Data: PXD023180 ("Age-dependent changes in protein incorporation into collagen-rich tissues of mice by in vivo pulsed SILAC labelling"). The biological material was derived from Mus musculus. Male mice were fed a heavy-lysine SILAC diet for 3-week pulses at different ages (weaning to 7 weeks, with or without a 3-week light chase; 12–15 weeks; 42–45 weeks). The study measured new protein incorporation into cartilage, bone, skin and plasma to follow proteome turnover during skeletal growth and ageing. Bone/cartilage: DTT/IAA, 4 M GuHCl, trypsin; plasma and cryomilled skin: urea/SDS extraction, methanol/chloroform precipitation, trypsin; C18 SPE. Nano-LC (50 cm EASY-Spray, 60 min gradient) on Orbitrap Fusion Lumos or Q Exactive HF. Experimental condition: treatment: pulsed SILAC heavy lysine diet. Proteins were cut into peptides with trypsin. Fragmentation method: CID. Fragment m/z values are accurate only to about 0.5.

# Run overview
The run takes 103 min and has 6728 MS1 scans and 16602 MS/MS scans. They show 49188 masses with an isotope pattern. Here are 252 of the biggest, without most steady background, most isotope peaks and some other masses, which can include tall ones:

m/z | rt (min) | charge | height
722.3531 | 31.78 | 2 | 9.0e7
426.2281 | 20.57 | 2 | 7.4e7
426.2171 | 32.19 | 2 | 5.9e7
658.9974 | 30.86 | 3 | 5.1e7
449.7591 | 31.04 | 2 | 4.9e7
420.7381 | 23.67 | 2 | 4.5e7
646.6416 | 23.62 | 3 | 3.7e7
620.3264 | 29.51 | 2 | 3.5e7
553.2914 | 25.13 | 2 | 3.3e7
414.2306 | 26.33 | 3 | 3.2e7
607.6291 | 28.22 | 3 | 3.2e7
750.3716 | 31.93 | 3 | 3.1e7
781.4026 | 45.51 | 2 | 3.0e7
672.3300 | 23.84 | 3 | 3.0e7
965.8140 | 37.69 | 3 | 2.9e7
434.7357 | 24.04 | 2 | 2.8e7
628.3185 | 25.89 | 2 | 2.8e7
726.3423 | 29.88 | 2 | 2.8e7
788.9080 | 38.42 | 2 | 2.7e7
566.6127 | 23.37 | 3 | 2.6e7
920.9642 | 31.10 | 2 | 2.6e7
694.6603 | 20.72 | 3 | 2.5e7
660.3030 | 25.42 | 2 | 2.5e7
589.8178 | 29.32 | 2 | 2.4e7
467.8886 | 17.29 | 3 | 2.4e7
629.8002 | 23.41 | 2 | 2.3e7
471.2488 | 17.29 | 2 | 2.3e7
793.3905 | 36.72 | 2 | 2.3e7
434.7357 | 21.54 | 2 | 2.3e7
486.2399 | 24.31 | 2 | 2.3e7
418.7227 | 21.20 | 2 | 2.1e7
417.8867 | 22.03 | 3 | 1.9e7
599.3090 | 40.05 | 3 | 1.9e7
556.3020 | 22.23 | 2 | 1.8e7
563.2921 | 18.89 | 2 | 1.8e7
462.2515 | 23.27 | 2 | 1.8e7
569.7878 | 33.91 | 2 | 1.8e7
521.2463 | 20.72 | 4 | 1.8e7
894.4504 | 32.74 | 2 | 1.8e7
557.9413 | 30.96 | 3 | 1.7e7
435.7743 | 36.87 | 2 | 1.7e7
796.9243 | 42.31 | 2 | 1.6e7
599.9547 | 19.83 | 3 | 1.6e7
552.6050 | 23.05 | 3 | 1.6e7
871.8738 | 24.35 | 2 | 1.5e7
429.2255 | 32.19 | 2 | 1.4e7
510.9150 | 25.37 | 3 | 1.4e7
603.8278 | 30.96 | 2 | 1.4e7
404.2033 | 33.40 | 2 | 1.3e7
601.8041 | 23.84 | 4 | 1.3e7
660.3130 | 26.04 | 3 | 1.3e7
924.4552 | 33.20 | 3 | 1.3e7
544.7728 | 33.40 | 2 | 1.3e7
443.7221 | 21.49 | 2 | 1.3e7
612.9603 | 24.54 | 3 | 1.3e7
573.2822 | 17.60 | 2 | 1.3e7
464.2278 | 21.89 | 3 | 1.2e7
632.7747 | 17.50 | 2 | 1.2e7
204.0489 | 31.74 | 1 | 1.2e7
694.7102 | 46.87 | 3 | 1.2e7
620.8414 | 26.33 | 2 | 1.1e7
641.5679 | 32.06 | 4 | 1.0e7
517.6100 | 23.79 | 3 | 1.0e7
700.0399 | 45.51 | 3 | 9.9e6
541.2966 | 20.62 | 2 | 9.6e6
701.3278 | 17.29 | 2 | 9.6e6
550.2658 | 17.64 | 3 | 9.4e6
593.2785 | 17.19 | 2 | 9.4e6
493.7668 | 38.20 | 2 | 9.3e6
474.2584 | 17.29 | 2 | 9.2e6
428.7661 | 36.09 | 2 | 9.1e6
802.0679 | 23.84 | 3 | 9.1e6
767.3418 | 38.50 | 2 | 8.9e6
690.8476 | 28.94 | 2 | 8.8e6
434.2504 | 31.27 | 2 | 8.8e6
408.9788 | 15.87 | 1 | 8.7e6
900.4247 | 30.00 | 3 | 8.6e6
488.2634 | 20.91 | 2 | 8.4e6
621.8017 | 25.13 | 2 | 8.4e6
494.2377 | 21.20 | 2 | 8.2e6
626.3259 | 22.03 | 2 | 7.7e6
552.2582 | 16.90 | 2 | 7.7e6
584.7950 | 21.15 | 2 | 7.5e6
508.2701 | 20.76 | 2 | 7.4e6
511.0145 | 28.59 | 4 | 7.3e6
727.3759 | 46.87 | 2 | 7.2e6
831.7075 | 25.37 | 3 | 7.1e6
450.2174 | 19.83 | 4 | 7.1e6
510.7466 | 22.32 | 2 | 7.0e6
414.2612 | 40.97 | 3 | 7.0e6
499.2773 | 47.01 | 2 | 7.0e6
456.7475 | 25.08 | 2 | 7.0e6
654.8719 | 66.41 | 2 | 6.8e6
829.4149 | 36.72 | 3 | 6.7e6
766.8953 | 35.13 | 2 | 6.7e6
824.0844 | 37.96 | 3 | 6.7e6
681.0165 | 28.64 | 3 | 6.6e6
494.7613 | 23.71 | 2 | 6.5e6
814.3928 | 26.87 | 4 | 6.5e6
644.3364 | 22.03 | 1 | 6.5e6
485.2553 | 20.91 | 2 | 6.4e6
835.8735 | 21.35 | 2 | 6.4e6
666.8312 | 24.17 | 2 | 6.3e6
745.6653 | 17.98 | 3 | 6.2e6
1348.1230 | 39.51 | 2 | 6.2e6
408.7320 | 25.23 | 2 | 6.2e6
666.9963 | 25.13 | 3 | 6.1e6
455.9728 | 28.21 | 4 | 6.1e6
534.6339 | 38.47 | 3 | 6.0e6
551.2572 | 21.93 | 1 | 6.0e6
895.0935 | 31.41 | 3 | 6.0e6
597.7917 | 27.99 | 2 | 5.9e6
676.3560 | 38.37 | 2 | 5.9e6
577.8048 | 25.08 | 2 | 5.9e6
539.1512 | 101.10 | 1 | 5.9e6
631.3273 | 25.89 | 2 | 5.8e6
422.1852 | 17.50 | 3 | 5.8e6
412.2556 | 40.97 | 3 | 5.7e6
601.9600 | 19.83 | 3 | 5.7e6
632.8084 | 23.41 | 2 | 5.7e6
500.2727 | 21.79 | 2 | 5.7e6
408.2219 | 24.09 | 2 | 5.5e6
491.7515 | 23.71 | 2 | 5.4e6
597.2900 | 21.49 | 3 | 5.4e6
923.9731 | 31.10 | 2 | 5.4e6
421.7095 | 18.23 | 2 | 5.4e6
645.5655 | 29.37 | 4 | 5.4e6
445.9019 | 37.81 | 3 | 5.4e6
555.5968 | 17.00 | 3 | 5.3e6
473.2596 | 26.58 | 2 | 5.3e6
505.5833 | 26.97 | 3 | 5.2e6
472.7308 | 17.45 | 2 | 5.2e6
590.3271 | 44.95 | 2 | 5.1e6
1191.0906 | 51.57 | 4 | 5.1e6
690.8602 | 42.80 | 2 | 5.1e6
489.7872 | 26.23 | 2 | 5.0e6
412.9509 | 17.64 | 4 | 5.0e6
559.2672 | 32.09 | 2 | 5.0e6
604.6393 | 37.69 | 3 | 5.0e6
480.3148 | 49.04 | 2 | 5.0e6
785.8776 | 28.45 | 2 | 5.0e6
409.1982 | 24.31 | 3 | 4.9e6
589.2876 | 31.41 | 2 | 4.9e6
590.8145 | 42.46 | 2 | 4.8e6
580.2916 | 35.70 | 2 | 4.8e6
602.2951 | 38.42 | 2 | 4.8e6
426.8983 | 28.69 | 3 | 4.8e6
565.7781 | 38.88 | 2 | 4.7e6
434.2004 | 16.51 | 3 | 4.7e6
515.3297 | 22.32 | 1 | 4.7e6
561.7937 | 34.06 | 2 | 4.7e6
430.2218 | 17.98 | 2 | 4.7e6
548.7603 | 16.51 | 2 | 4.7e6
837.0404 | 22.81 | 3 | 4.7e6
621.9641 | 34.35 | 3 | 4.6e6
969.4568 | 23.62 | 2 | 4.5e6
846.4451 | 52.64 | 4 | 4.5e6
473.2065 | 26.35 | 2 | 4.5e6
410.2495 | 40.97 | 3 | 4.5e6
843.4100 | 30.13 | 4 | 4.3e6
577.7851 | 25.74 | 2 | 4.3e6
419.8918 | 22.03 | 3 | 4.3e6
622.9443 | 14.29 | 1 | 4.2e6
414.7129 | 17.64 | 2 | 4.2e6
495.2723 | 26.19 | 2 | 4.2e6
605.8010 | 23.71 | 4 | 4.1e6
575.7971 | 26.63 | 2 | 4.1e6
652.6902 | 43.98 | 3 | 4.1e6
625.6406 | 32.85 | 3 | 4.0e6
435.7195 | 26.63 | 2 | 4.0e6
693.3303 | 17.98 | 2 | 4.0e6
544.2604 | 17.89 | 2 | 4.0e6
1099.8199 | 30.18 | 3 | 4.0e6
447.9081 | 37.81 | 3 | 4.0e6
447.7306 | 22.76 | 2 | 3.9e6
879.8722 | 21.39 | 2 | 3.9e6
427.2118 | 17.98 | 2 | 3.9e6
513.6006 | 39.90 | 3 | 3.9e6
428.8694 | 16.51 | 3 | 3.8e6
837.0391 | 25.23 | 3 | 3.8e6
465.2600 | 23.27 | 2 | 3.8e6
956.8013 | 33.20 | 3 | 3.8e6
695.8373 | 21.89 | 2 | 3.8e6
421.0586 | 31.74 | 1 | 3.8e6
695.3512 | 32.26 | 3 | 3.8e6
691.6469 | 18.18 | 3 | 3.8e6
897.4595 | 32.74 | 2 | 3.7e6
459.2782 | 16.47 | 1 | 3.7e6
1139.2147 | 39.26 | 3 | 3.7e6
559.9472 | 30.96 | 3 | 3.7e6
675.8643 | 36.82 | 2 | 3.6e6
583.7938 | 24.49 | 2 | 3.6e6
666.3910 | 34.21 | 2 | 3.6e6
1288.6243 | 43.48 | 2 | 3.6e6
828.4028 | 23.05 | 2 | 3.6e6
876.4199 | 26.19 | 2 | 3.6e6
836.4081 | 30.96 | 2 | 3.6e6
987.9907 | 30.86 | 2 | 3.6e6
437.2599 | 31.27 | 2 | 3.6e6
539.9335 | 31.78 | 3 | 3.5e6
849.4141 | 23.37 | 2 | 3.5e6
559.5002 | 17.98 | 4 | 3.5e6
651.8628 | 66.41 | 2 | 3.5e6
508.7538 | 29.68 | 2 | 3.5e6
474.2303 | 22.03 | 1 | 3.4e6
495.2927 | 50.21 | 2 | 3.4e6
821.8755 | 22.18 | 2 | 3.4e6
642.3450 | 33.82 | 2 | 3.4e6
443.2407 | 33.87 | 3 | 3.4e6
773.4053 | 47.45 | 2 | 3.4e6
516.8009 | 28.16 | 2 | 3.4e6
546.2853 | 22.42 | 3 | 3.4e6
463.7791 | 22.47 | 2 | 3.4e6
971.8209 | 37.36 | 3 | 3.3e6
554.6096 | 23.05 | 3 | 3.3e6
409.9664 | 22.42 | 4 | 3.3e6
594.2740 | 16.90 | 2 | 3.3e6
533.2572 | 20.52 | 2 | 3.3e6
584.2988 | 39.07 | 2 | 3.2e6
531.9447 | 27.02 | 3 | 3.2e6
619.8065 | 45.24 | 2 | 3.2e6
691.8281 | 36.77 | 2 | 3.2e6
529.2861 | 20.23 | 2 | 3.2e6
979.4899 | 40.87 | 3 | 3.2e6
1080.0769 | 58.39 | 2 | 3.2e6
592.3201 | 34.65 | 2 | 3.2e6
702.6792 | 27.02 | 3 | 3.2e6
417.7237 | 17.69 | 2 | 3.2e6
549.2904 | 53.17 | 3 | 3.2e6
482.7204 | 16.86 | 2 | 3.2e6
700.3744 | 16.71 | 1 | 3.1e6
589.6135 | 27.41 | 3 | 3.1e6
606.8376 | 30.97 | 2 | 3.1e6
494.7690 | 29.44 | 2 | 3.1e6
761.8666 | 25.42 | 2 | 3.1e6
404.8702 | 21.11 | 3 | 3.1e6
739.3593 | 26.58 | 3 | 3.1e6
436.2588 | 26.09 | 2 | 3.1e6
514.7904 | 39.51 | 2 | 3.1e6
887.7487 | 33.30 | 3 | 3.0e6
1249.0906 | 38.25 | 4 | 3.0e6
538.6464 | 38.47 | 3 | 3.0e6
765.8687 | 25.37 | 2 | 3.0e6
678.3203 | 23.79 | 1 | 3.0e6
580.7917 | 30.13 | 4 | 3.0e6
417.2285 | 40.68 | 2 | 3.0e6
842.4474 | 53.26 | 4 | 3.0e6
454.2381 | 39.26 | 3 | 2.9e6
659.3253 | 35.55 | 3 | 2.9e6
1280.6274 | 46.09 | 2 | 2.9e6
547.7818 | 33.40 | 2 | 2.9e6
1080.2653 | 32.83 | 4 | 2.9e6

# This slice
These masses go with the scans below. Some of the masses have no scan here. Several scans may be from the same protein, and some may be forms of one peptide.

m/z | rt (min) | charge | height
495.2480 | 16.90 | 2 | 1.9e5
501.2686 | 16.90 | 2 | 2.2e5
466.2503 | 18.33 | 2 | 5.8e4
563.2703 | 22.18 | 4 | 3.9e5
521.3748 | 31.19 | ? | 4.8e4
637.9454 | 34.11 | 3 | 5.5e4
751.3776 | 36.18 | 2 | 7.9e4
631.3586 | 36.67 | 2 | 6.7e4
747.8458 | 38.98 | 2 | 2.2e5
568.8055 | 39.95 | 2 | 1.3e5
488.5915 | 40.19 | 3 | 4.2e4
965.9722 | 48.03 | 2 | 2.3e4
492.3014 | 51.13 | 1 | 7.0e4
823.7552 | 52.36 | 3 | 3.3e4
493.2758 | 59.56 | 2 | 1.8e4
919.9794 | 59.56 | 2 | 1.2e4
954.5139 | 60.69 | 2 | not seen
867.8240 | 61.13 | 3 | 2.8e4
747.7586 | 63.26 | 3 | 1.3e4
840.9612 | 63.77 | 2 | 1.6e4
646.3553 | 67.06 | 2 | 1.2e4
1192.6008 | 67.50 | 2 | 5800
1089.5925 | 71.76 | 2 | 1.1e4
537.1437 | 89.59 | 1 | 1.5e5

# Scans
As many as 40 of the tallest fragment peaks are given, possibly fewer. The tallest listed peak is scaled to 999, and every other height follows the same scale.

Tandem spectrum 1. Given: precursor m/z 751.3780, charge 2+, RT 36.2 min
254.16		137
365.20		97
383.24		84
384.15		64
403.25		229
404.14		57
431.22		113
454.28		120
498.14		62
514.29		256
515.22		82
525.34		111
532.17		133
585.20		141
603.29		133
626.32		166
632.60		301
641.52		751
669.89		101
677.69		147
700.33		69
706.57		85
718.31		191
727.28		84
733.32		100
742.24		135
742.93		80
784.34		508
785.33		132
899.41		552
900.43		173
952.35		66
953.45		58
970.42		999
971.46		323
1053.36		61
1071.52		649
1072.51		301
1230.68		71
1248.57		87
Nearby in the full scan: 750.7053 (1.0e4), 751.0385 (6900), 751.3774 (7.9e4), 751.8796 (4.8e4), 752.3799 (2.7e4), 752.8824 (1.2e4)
Candidate peptides: {"YGPLTADGTTAAETK(+6)": "99%"}
Protein: Tenascin XB (Tnxb, A0A5F8MPH8)
Marked peaks:
- 254.16: y_2
- 365.20: y_3-H2O
- 383.24: y_3
- 403.25: a_4
- 431.22: b_4
- 454.28: y_4
- 514.29: b_5-H2O
- 515.22: b_5-H2O 13C
- 525.34: y_5
- 532.17: b_5
- 585.20: b_6-H2O
- 603.29: b_6
- 626.32: y_6
- 641.52: y_13++
- 669.89: y_14++
- 700.33: b_7-H2O
- 718.31: b_7
- 727.28: y_7
- 742.24: prec-H2O++
- 784.34: y_8
- 785.33: y_8 13C
- 899.41: y_9
- 900.43: y_9 13C
- 952.35: y_10-H2O
- 970.42: y_10
- 971.46: y_10 13C
- 1053.36: y_11-H2O
- 1071.52: y_11
- 1072.51: y_11 13C
- 1230.68: b_13-H2O
- 1248.57: b_13

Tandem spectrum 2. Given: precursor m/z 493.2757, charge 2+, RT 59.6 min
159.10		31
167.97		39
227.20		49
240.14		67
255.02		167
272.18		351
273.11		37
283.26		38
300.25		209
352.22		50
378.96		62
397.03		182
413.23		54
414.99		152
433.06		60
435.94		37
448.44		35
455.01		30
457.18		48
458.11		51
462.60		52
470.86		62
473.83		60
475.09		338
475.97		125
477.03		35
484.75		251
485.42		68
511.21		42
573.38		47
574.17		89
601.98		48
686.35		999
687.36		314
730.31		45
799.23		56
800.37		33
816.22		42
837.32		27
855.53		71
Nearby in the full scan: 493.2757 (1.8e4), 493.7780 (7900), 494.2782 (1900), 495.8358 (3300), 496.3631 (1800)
Candidate peptides: {"WLLDFASK(+6)": "99%"}
Protein: Long-chain-fatty-acid--CoA ligase 1 (Acsl1, P41216)
Marked peaks:
- 240.14: y_2
- 272.18: a_2
- 300.25: b_2
- 413.23: b_3
- 458.11: y_4
- 573.38: y_5
- 686.35: y_6
- 687.36: y_6 13C

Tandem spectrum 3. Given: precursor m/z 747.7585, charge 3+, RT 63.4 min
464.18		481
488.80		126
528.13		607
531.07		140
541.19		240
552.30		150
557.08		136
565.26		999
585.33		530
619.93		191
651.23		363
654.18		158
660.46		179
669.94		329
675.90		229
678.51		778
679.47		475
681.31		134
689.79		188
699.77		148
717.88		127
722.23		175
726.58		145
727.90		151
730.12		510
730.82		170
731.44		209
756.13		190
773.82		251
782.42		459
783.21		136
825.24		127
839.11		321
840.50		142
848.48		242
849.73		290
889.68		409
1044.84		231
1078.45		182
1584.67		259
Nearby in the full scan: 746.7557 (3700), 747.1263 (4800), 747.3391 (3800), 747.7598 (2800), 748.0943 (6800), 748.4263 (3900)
Candidate peptides: {"GIAVHPELFSIDNGLLTPTLK(+6)": "90%"}
Protein: Long-chain-fatty-acid--CoA ligase 1 (Acsl1, P41216)
Marked peaks:
- 464.18: y_4
- 565.26: y_5
- 660.46: y_6-H2O
- 678.51: y_6
- 773.82: b_15-NH3++ or b_15-H2O++
- 782.42: b_15++
- 839.11: b_16++
- 848.48: y_8
- 889.68: b_17++
- 1044.84: b_20++

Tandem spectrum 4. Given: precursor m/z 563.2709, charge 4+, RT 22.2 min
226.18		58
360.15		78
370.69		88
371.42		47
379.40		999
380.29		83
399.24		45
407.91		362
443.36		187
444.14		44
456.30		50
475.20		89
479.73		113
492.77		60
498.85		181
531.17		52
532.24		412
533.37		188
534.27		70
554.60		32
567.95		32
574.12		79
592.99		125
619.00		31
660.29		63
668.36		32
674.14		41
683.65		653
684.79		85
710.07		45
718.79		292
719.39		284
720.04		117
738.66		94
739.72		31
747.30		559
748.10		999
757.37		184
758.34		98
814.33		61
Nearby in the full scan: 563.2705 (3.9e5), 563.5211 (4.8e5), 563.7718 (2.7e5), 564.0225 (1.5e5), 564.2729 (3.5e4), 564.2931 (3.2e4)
Candidate peptides: {"GTP(ox)GVRGPRGDP(ox)GEAGPQGDQGR": "65%", "GTPGVRGP(ox)RGDP(ox)GEAGPQGDQGR": "5%"}
The fragments leave the site open.
Protein: Collagen alpha-1(VI) chain (Col6a1, Q04857), if the peptide is right
Marked peaks, assuming the first:
- 360.15: y_3
- 379.40: y_7++
- 407.91: y_8++
- 443.36: y_9++
- 475.20: y_4
- 479.73: b_15+++
- 532.24: y_5
- 533.37: y_5 13C
- 592.99: y_12++
- 619.00: b_13++
- 660.29: y_6
- 683.65: b_14++
- 718.79: b_15++
- 747.30: b_16++
- 757.37: y_7
- 758.34: y_7 13C
- 814.33: y_8

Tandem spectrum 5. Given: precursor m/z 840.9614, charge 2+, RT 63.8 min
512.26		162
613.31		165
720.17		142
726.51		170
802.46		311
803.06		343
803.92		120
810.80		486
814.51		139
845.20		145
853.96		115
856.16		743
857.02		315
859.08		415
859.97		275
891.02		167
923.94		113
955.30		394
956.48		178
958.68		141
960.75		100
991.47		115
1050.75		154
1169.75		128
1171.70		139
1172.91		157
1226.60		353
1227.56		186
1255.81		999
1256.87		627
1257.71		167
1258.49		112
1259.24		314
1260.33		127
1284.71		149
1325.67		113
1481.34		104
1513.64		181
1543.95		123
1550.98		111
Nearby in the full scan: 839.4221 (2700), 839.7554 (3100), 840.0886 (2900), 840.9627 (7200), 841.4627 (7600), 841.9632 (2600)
Candidate peptides: {"EILVGDVGATITDPFK(+6)": "99%"}
Protein: Destrin (Dstn, Q9R0P5)
Marked peaks:
- 512.26: y_4 or b_5
- 613.31: y_5
- 720.17: y_14++
- 726.51: y_6 or b_7
- 955.30: y_9 or b_10
- 1169.75: b_12 or y_11
- 1226.60: y_12
- 1227.56: y_12 13C
- 1284.71: b_13
- 1325.67: y_13

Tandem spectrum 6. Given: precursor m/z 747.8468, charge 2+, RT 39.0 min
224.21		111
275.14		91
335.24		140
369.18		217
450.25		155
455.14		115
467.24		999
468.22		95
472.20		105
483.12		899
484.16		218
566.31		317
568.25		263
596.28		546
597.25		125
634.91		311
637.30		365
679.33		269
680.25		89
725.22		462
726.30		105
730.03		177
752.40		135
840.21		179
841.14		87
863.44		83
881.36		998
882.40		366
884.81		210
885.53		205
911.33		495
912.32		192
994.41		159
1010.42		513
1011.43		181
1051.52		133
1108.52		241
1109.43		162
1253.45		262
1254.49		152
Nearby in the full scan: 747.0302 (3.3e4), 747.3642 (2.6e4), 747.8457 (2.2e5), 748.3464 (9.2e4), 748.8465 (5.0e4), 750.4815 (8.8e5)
Candidate peptides: {"EPC(cam)GGLEDAVNEAK(+6)": "99%"}
Protein: Collagen alpha-1(VI) chain (Col6a1, Q04857)
Marked peaks:
- 224.21: y_2
- 335.24: y_3-H2O
- 369.18: b_3-H2O
- 450.25: y_4-NH3
- 467.24: y_4
- 468.22: y_4 13C
- 483.12: b_5-H2O
- 484.16: b_5-H2O 13C
- 566.31: y_5
- 596.28: b_6-H2O
- 597.25: b_6-H2O 13C
- 634.91: y_12++
- 637.30: y_6
- 725.22: b_7-H2O
- 726.30: b_7-H2O 13C
- 752.40: y_7
- 840.21: b_8-H2O
- 841.14: b_8-H2O 13C
- 863.44: y_8-H2O
- 881.36: y_8
- 882.40: y_8 13C
- 911.33: b_9-H2O
- 912.32: b_9-H2O 13C
- 994.41: y_9
- 1010.42: b_10-H2O
- 1011.43: b_10-H2O 13C
- 1051.52: y_10
- 1108.52: y_11
- 1109.43: y_11 13C
- 1253.45: b_12-H2O

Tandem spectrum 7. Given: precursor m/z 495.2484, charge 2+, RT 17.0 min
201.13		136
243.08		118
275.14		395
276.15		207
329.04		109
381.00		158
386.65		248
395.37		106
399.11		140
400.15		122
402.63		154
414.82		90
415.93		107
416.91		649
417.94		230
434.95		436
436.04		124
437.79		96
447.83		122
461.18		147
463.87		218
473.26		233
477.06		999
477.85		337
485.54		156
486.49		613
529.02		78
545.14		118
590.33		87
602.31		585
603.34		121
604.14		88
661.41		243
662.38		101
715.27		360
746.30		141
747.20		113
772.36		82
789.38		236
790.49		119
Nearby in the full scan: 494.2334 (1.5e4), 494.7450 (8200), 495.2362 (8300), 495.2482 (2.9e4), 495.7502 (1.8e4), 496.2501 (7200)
Candidate peptides: {"AEQAEADKK": "99%"}
Protein: Tropomyosin beta chain (Tpm2, P58774) (or a close relative)
Marked peaks:
- 201.13: b_2
- 275.14: y_2
- 329.04: b_3
- 395.37: y_7++
- 461.18: y_4
- 486.49: prec-H2O++
- 529.02: b_5
- 590.33: y_5
- 661.41: y_6
- 662.38: y_6 13C
- 715.27: b_7
- 772.36: y_7-NH3
- 789.38: y_7
- 790.49: y_7 13C

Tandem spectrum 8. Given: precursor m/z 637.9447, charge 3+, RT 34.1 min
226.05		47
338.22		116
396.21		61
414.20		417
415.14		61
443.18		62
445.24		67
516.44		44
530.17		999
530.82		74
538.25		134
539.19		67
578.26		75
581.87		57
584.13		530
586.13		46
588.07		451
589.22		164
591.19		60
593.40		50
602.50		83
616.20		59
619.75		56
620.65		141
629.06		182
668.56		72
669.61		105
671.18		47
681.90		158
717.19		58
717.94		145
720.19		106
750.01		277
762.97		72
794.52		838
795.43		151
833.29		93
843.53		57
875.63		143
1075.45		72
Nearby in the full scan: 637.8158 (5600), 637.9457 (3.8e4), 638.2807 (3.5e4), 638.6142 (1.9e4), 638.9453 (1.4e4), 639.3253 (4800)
Candidate peptides: no reliable match

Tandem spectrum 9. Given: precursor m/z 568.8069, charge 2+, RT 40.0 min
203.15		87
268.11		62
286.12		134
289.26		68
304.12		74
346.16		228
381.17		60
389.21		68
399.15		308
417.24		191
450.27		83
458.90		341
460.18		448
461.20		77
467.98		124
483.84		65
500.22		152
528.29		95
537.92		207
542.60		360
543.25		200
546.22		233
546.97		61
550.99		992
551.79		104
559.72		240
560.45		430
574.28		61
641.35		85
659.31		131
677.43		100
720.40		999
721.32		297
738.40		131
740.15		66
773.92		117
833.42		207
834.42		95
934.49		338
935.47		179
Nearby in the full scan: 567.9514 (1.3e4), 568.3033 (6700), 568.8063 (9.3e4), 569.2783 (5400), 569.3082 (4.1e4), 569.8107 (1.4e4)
Candidate peptides: {"TTTIFLNGNR": "99%"}
Protein: Tenascin XB (Tnxb, A0A5F8MPH8)
Marked peaks:
- 203.15: b_2
- 286.12: b_3-H2O
- 289.26: y_2
- 304.12: b_3
- 346.16: y_3
- 389.21: a_4
- 399.15: b_4-H2O
- 417.24: b_4
- 458.90: y_8-H2O++
- 460.18: y_4
- 461.20: y_4 13C
- 467.98: y_8++
- 546.22: b_5-H2O
- 559.72: prec-H2O++
- 659.31: b_6-H2O
- 677.43: b_6
- 720.40: y_6
- 721.32: y_6 13C
- 833.42: y_7
- 834.42: y_7 13C
- 934.49: y_8
- 935.47: y_8 13C

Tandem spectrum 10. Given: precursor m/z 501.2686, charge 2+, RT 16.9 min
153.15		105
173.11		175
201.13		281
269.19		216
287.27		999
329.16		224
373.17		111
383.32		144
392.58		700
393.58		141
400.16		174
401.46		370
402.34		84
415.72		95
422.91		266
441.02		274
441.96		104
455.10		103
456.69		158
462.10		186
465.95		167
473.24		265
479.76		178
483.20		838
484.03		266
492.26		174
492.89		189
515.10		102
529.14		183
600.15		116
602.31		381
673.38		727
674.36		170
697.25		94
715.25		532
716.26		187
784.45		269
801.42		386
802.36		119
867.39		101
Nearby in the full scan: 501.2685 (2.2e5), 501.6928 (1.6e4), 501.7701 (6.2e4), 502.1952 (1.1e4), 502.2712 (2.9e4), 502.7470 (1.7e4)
Relative to scan 7, the neutral mass is about 12.04 Da heavier. Shared peaks include that scan's b_2, b_3, b_5 and b_7. Shifted by that mass: scan 7's y_2 to 287.27, y_4 to 473.24, y_5 to 602.31, y_6 to 673.38, y_7 to 801.42.
Candidate peptides: {"AEQAEADK(+6)K(+6)": "99%"}
Protein: Tropomyosin beta chain (Tpm2, P58774) (or a close relative)
Marked peaks:
- 153.15: y_1
- 173.11: a_2
- 201.13: b_2
- 269.19: y_2-H2O
- 287.27: y_2
- 329.16: b_3
- 400.16: b_4
- 401.46: y_7++
- 465.95: y_8++
- 473.24: y_4
- 492.26: prec-H2O++
- 529.14: b_5
- 600.15: b_6
- 602.31: y_5
- 673.38: y_6
- 674.36: y_6 13C
- 697.25: b_7-H2O
- 715.25: b_7
- 716.26: b_7 13C
- 784.45: y_7-NH3
- 801.42: y_7
- 802.36: y_7 13C

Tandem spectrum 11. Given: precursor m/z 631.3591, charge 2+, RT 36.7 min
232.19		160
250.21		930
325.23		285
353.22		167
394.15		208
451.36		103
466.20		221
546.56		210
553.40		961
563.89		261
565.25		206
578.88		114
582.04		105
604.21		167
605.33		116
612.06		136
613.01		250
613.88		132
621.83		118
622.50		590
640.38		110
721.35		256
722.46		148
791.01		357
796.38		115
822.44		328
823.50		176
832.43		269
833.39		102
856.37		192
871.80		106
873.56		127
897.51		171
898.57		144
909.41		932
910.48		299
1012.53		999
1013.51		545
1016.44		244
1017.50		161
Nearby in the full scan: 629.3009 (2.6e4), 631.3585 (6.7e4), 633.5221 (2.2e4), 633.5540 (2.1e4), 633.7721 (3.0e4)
Candidate peptides: {"VGPVSTVGVTDPK(+6)": "99%"}
Protein: Tenascin XB (Tnxb, A0A5F8MPH8)
Marked peaks:
- 232.19: y_2-H2O
- 250.21: y_2
- 325.23: a_4
- 353.22: b_4
- 466.20: y_4
- 553.40: y_11++
- 565.25: y_5
- 582.04: y_12++
- 622.50: prec-H2O++
- 640.38: b_7
- 721.35: y_7
- 722.46: y_7 13C
- 796.38: b_9
- 822.44: y_8
- 823.50: y_8 13C
- 897.51: b_10
- 909.41: y_9
- 910.48: y_9 13C
- 1012.53: b_11
- 1013.51: b_11 13C

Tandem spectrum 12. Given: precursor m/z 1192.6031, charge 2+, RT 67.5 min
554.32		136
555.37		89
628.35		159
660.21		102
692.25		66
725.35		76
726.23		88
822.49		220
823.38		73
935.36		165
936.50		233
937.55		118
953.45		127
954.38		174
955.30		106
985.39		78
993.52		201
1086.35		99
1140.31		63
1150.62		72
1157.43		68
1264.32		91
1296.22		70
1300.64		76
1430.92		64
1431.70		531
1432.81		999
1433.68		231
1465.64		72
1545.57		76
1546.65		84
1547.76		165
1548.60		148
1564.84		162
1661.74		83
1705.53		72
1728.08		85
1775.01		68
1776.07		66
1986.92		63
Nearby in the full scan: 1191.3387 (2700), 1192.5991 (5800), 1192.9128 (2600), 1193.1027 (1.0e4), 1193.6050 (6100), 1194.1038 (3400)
Candidate peptides: {"VNGEPLDLDPGQTLIYYVDEK(+6)": "90%"}
Protein: Epithelial cell adhesion molecule (Epcam, Q99JW5)
Marked peaks:
- 725.35: b_7
- 822.49: y_6
- 823.38: y_6 13C
- 935.36: y_7 or b_9-H2O
- 936.50: b_9-NH3
- 937.55: b_9-NH3 13C
- 953.45: b_9
- 1086.35: y_19++
- 1431.70: y_12
- 1432.81: b_14-NH3
- 1433.68: b_14-NH3 13C
- 1545.57: b_15-NH3
- 1546.65: y_13
- 1775.01: y_15
- 1776.07: y_15 13C

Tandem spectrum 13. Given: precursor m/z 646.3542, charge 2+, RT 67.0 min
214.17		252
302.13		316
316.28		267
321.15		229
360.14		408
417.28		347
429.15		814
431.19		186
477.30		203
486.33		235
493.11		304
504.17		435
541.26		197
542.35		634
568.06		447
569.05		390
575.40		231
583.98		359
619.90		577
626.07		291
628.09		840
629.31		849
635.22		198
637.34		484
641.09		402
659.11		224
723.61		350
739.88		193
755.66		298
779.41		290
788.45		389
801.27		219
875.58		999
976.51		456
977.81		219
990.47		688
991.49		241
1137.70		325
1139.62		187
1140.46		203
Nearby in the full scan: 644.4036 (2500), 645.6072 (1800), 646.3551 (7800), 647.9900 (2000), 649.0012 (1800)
Candidate peptides: {"GPFDSFVILYK(+6)": "99%"}
Protein: Tenascin XB (Tnxb, A0A5F8MPH8)
Marked peaks:
- 302.13: b_3
- 316.28: y_2
- 321.15: y_5++
- 417.28: b_4
- 429.15: y_3
- 486.33: b_5-H2O
- 504.17: b_5
- 542.35: y_4
- 637.34: prec-H2O++
- 788.45: y_6
- 875.58: y_7
- 976.51: b_9
- 990.47: y_8
- 991.49: y_8 13C
- 1137.70: y_9
- 1139.62: b_10

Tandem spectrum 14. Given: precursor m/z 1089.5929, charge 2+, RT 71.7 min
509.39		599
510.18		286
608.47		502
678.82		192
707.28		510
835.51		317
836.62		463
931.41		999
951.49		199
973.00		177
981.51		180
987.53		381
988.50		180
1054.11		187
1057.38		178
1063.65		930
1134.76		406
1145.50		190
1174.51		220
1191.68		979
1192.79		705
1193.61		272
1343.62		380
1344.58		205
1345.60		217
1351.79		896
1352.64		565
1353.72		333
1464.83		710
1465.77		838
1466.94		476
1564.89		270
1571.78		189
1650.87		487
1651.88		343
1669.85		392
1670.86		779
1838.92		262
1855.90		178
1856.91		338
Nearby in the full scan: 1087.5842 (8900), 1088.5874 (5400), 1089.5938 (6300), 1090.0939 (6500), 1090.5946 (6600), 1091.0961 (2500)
Candidate peptides: {"DTTPLSVLC(cam)GADIQVVSVGIK(+6)": "99%"}
Protein: Collagen alpha-1(VI) chain (Col6a1, Q04857)
Marked peaks:
- 509.39: y_5
- 608.47: y_6
- 707.28: y_7
- 835.51: y_8
- 931.41: y_18++
- 973.00: y_19-H2O++ or y_19-NH3++
- 981.51: y_19++
- 987.53: b_9
- 988.50: b_9 13C
- 1063.65: y_10
- 1134.76: y_11
- 1191.68: y_12
- 1192.79: y_12 13C
- 1343.62: b_13
- 1344.58: b_13 13C
- 1351.79: y_13
- 1352.64: y_13 13C
- 1464.83: y_14
- 1650.87: y_16
- 1651.88: y_16 13C
- 1669.85: b_16
- 1838.92: b_18-NH3
- 1855.90: b_18

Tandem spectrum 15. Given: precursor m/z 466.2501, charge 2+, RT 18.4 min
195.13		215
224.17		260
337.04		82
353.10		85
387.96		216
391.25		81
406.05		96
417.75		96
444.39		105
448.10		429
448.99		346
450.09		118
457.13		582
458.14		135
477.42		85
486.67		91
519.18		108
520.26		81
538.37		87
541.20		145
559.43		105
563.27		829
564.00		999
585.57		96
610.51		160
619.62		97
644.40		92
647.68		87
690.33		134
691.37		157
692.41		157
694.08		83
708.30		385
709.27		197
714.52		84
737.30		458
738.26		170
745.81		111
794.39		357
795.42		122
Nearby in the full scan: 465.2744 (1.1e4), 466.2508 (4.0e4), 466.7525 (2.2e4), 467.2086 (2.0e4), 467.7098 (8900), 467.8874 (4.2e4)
Candidate peptides: {"HGPVSTEAK(+6)": "99%"}
Protein: Tenascin XB (Tnxb, A0A5F8MPH8)
Marked peaks:
- 195.13: b_2
- 224.17: y_2
- 353.10: y_3
- 391.25: b_4
- 457.13: prec-H2O++
- 541.20: y_5
- 690.33: b_7-H2O
- 708.30: b_7
- 709.27: b_7 13C
- 737.30: y_7
- 738.26: y_7 13C
- 794.39: y_8
- 795.42: y_8 13C

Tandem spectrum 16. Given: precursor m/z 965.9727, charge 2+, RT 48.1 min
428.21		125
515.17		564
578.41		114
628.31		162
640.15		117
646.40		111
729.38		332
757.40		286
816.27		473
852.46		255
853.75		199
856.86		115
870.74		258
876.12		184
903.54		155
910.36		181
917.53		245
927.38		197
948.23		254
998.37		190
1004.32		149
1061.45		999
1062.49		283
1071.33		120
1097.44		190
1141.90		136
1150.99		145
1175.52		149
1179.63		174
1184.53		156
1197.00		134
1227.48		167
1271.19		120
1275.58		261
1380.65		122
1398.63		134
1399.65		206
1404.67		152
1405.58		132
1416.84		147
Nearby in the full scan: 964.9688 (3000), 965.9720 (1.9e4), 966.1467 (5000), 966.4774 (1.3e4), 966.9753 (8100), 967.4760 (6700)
Candidate peptides: {"NLEAVETLGSTSTIC(cam)SDK(+6)": "99%"}
Protein: Sodium/potassium-transporting ATPase subunit alpha-1 (Atp1a1, Q8VDN2) (or a close relative)
Marked peaks:
- 428.21: b_4
- 515.17: y_4
- 628.31: y_5
- 729.38: y_6
- 757.40: b_7
- 816.27: y_7
- 852.46: b_8-H2O
- 910.36: b_9-NH3
- 917.53: y_8
- 927.38: b_9
- 1004.32: y_9
- 1061.45: y_10
- 1062.49: y_10 13C
- 1184.53: b_12-H2O
- 1275.58: y_12
- 1398.63: b_14-H2O
- 1399.65: b_14-NH3
- 1404.67: y_13
- 1405.58: y_13 13C
- 1416.84: b_14

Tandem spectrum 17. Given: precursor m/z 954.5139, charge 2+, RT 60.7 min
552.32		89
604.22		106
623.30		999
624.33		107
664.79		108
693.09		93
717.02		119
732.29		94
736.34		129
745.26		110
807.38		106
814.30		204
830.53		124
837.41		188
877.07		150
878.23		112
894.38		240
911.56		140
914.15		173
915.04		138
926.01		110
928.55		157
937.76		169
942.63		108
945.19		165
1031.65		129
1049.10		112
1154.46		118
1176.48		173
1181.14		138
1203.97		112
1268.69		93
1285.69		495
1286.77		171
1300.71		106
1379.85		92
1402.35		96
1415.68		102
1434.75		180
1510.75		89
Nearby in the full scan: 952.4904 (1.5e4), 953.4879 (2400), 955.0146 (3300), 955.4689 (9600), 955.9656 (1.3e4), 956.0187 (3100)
Candidate peptides: {"VQLNLM(ox)DLASAIPASQSK(+6)": "90%"}
Protein: Laminin subunit beta-3 (Lamb3, Q61087)
Marked peaks:
- 623.30: y_6
- 624.33: y_6 13C
- 736.34: y_7
- 807.38: y_8
- 830.53: b_7
- 894.38: y_9
- 1154.46: b_11-H2O
- 1268.69: b_12-NH3
- 1285.69: b_12
- 1286.77: b_12 13C

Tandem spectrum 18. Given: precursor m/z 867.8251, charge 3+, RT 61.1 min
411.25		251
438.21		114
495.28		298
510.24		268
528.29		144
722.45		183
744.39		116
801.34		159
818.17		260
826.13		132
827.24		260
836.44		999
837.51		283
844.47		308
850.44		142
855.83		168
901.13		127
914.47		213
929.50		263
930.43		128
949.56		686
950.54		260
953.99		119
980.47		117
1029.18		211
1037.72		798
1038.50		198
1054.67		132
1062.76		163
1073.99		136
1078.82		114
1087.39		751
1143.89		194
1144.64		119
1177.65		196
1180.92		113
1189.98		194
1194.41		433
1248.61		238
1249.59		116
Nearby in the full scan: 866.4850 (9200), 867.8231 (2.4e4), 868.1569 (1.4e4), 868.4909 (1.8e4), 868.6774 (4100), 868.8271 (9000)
Candidate peptides: {"TLTLVDTGIGM(ox)TK(+6)ADLINNLGTIAK(+6)": "80%", "TLTIVDTGIGM(ox)TK(+6)ADLINNLGTIAK(+6)": "20%"}
The I/L forms fit the peaks equally well.
Protein: Heat shock protein HSP 90-beta (Hsp90ab1, P11499) (or a close relative)
Marked peaks, assuming the first:
- 411.25: b_4-H2O
- 438.21: y_4
- 495.28: y_5
- 510.24: b_5-H2O
- 528.29: b_5
- 722.45: y_7
- 744.39: b_7
- 801.34: b_8
- 827.24: b_16++
- 836.44: y_8
- 837.51: y_8 13C
- 844.47: y_16++
- 901.13: y_17++
- 914.47: b_9
- 929.50: y_18++
- 949.56: y_9
- 950.54: y_9 13C
- 980.47: y_19++
- 1037.72: y_20++
- 1062.76: y_10
- 1087.39: y_21++
- 1143.89: y_22++
- 1177.65: y_11
- 1189.98: b_23++
- 1194.41: y_23++
- 1248.61: y_12
- 1249.59: y_12 13C

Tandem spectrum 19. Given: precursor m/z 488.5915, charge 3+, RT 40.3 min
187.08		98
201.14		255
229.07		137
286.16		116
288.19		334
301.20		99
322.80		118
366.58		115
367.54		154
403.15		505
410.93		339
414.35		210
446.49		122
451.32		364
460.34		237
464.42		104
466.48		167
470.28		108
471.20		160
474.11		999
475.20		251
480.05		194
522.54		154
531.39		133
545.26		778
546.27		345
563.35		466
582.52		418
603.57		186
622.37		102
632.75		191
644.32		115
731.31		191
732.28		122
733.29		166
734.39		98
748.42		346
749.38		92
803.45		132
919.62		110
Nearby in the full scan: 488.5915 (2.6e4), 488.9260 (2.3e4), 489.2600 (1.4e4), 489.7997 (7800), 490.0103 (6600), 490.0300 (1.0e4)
Candidate peptides: {"DGQPHVVSVAADLR": "99%"}
Protein: Tenascin XB (Tnxb, A0A5F8MPH8)
Marked peaks:
- 288.19: y_2
- 301.20: b_3
- 322.80: y_6++
- 367.54: b_7++
- 403.15: y_3
- 410.93: b_8++
- 451.32: b_9-H2O++
- 460.34: b_9++
- 474.11: y_4
- 475.20: y_4 13C
- 531.39: b_11++
- 545.26: y_5
- 546.27: y_5 13C
- 582.52: y_11++
- 644.32: y_6
- 731.31: y_7
- 733.29: b_7
- 734.39: b_7 13C

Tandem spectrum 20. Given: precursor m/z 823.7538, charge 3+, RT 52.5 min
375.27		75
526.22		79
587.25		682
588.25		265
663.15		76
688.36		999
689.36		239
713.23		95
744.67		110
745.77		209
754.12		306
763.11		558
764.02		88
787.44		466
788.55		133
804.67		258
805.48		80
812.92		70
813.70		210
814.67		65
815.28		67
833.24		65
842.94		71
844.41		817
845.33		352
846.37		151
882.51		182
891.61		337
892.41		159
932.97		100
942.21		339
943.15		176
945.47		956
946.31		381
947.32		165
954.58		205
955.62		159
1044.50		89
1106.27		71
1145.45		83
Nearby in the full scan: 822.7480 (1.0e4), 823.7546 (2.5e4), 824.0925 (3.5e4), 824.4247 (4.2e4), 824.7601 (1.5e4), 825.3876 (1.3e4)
Candidate peptides: {"EESSEPPRLGELTVTGVTPDSLR": "90%"}
Protein: Tenascin XB (Tnxb, A0A5F8MPH8)
Marked peaks:
- 375.27: y_3
- 587.25: y_5
- 588.25: y_5 13C
- 663.15: b_12++
- 688.36: y_6
- 689.36: y_6 13C
- 713.23: b_13++
- 763.11: b_14++
- 787.44: y_7
- 788.55: y_7 13C
- 804.67: b_15-H2O++
- 813.70: b_15++
- 844.41: y_8
- 845.33: y_8 13C
- 882.51: b_17-H2O++
- 891.61: b_17++
- 932.97: b_18-H2O++
- 942.21: b_18++
- 945.47: y_9
- 946.31: y_9 13C
- 954.58: y_18++
- 1044.50: y_10
- 1106.27: y_21++
- 1145.45: y_11

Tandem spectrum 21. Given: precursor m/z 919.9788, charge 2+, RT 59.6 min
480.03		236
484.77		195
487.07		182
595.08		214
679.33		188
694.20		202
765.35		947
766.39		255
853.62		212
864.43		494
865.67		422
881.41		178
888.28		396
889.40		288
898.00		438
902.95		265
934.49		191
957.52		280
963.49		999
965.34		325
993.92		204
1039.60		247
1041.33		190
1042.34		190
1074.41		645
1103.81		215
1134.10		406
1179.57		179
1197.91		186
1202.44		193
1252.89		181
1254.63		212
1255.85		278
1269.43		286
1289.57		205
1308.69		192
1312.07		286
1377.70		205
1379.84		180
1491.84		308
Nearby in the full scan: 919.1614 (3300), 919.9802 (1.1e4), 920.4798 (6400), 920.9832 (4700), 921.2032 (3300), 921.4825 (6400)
Candidate peptides: {"M(ox)SINAEDVVVGDLVEVK(+6)": "85%"}
Protein: Sodium/potassium-transporting ATPase subunit alpha-1 (Atp1a1, Q8VDN2)
Marked peaks:
- 765.35: y_7
- 766.39: y_7 13C
- 864.43: y_8
- 963.49: y_9
- 1074.41: b_10
- 1289.57: y_12-NH3
- 1377.70: y_13
- 1491.84: y_14

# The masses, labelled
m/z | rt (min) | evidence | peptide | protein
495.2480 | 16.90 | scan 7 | AEQAEADKK | Tpm2 (or a close relative)
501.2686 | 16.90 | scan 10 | AEQAEADK(+6)K(+6) | Tpm2 (or a close relative)
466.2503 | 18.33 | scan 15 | HGPVSTEAK(+6) | Tnxb
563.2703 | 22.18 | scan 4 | GTP(ox)GVRGPRGDP(ox)GEAGPQGDQGR (uncertain) | Col6a1, if the peptide is right
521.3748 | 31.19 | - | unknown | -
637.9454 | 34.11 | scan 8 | unknown | -
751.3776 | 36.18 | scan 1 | YGPLTADGTTAAETK(+6) | Tnxb
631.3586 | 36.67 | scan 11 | VGPVSTVGVTDPK(+6) | Tnxb
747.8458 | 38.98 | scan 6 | EPC(cam)GGLEDAVNEAK(+6) | Col6a1
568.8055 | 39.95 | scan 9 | TTTIFLNGNR | Tnxb
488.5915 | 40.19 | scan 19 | DGQPHVVSVAADLR | Tnxb
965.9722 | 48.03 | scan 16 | NLEAVETLGSTSTIC(cam)SDK(+6) | Atp1a1 (or a close relative)
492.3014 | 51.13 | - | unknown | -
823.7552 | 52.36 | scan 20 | EESSEPPRLGELTVTGVTPDSLR | Tnxb
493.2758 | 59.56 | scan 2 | WLLDFASK(+6) | Acsl1
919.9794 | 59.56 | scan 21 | M(ox)SINAEDVVVGDLVEVK(+6) | Atp1a1
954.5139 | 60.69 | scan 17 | VQLNLM(ox)DLASAIPASQSK(+6) | Lamb3
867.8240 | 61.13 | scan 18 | TLTLVDTGIGM(ox)TK(+6)ADLINNLGTIAK(+6) (I or L uncertain) | Hsp90ab1 (or a close relative)
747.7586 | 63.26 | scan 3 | GIAVHPELFSIDNGLLTPTLK(+6) | Acsl1
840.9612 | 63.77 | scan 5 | EILVGDVGATITDPFK(+6) | Dstn
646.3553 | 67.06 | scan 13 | GPFDSFVILYK(+6) | Tnxb
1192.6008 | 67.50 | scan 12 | VNGEPLDLDPGQTLIYYVDEK(+6) | Epcam
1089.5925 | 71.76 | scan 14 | DTTPLSVLC(cam)GADIQVVSVGIK(+6) | Col6a1
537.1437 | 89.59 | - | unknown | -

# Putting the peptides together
- Scans 1, 9, 11, 13, 15, 19 and 20: 7 peptides of Tenascin XB (Tnxb, A0A5F8MPH8). These scans cover residues 1464-1501, 1509-1519, 1938-1951, 2494-2506, 3455-3463 and 4155-4164 of its 4356 residues.
- Scans 2 and 3: 2 peptides of Long-chain-fatty-acid--CoA ligase 1 (Acsl1, P41216). These scans cover residues 389-396 and 656-676 of its 699 residues.
- Scans 6 and 14: 2 peptides of Collagen alpha-1(VI) chain (Col6a1, Q04857). These scans cover residues 166-179 and 736-756 of its 1025 residues. Scan 4 may belong here too.
- Scans 16 and 21: 2 peptides of Sodium/potassium-transporting ATPase subunit alpha-1 (Atp1a1, Q8VDN2). These scans cover residues 178-194 and 360-377 of its 1023 residues. 1 of the peptides could also come from a close relative.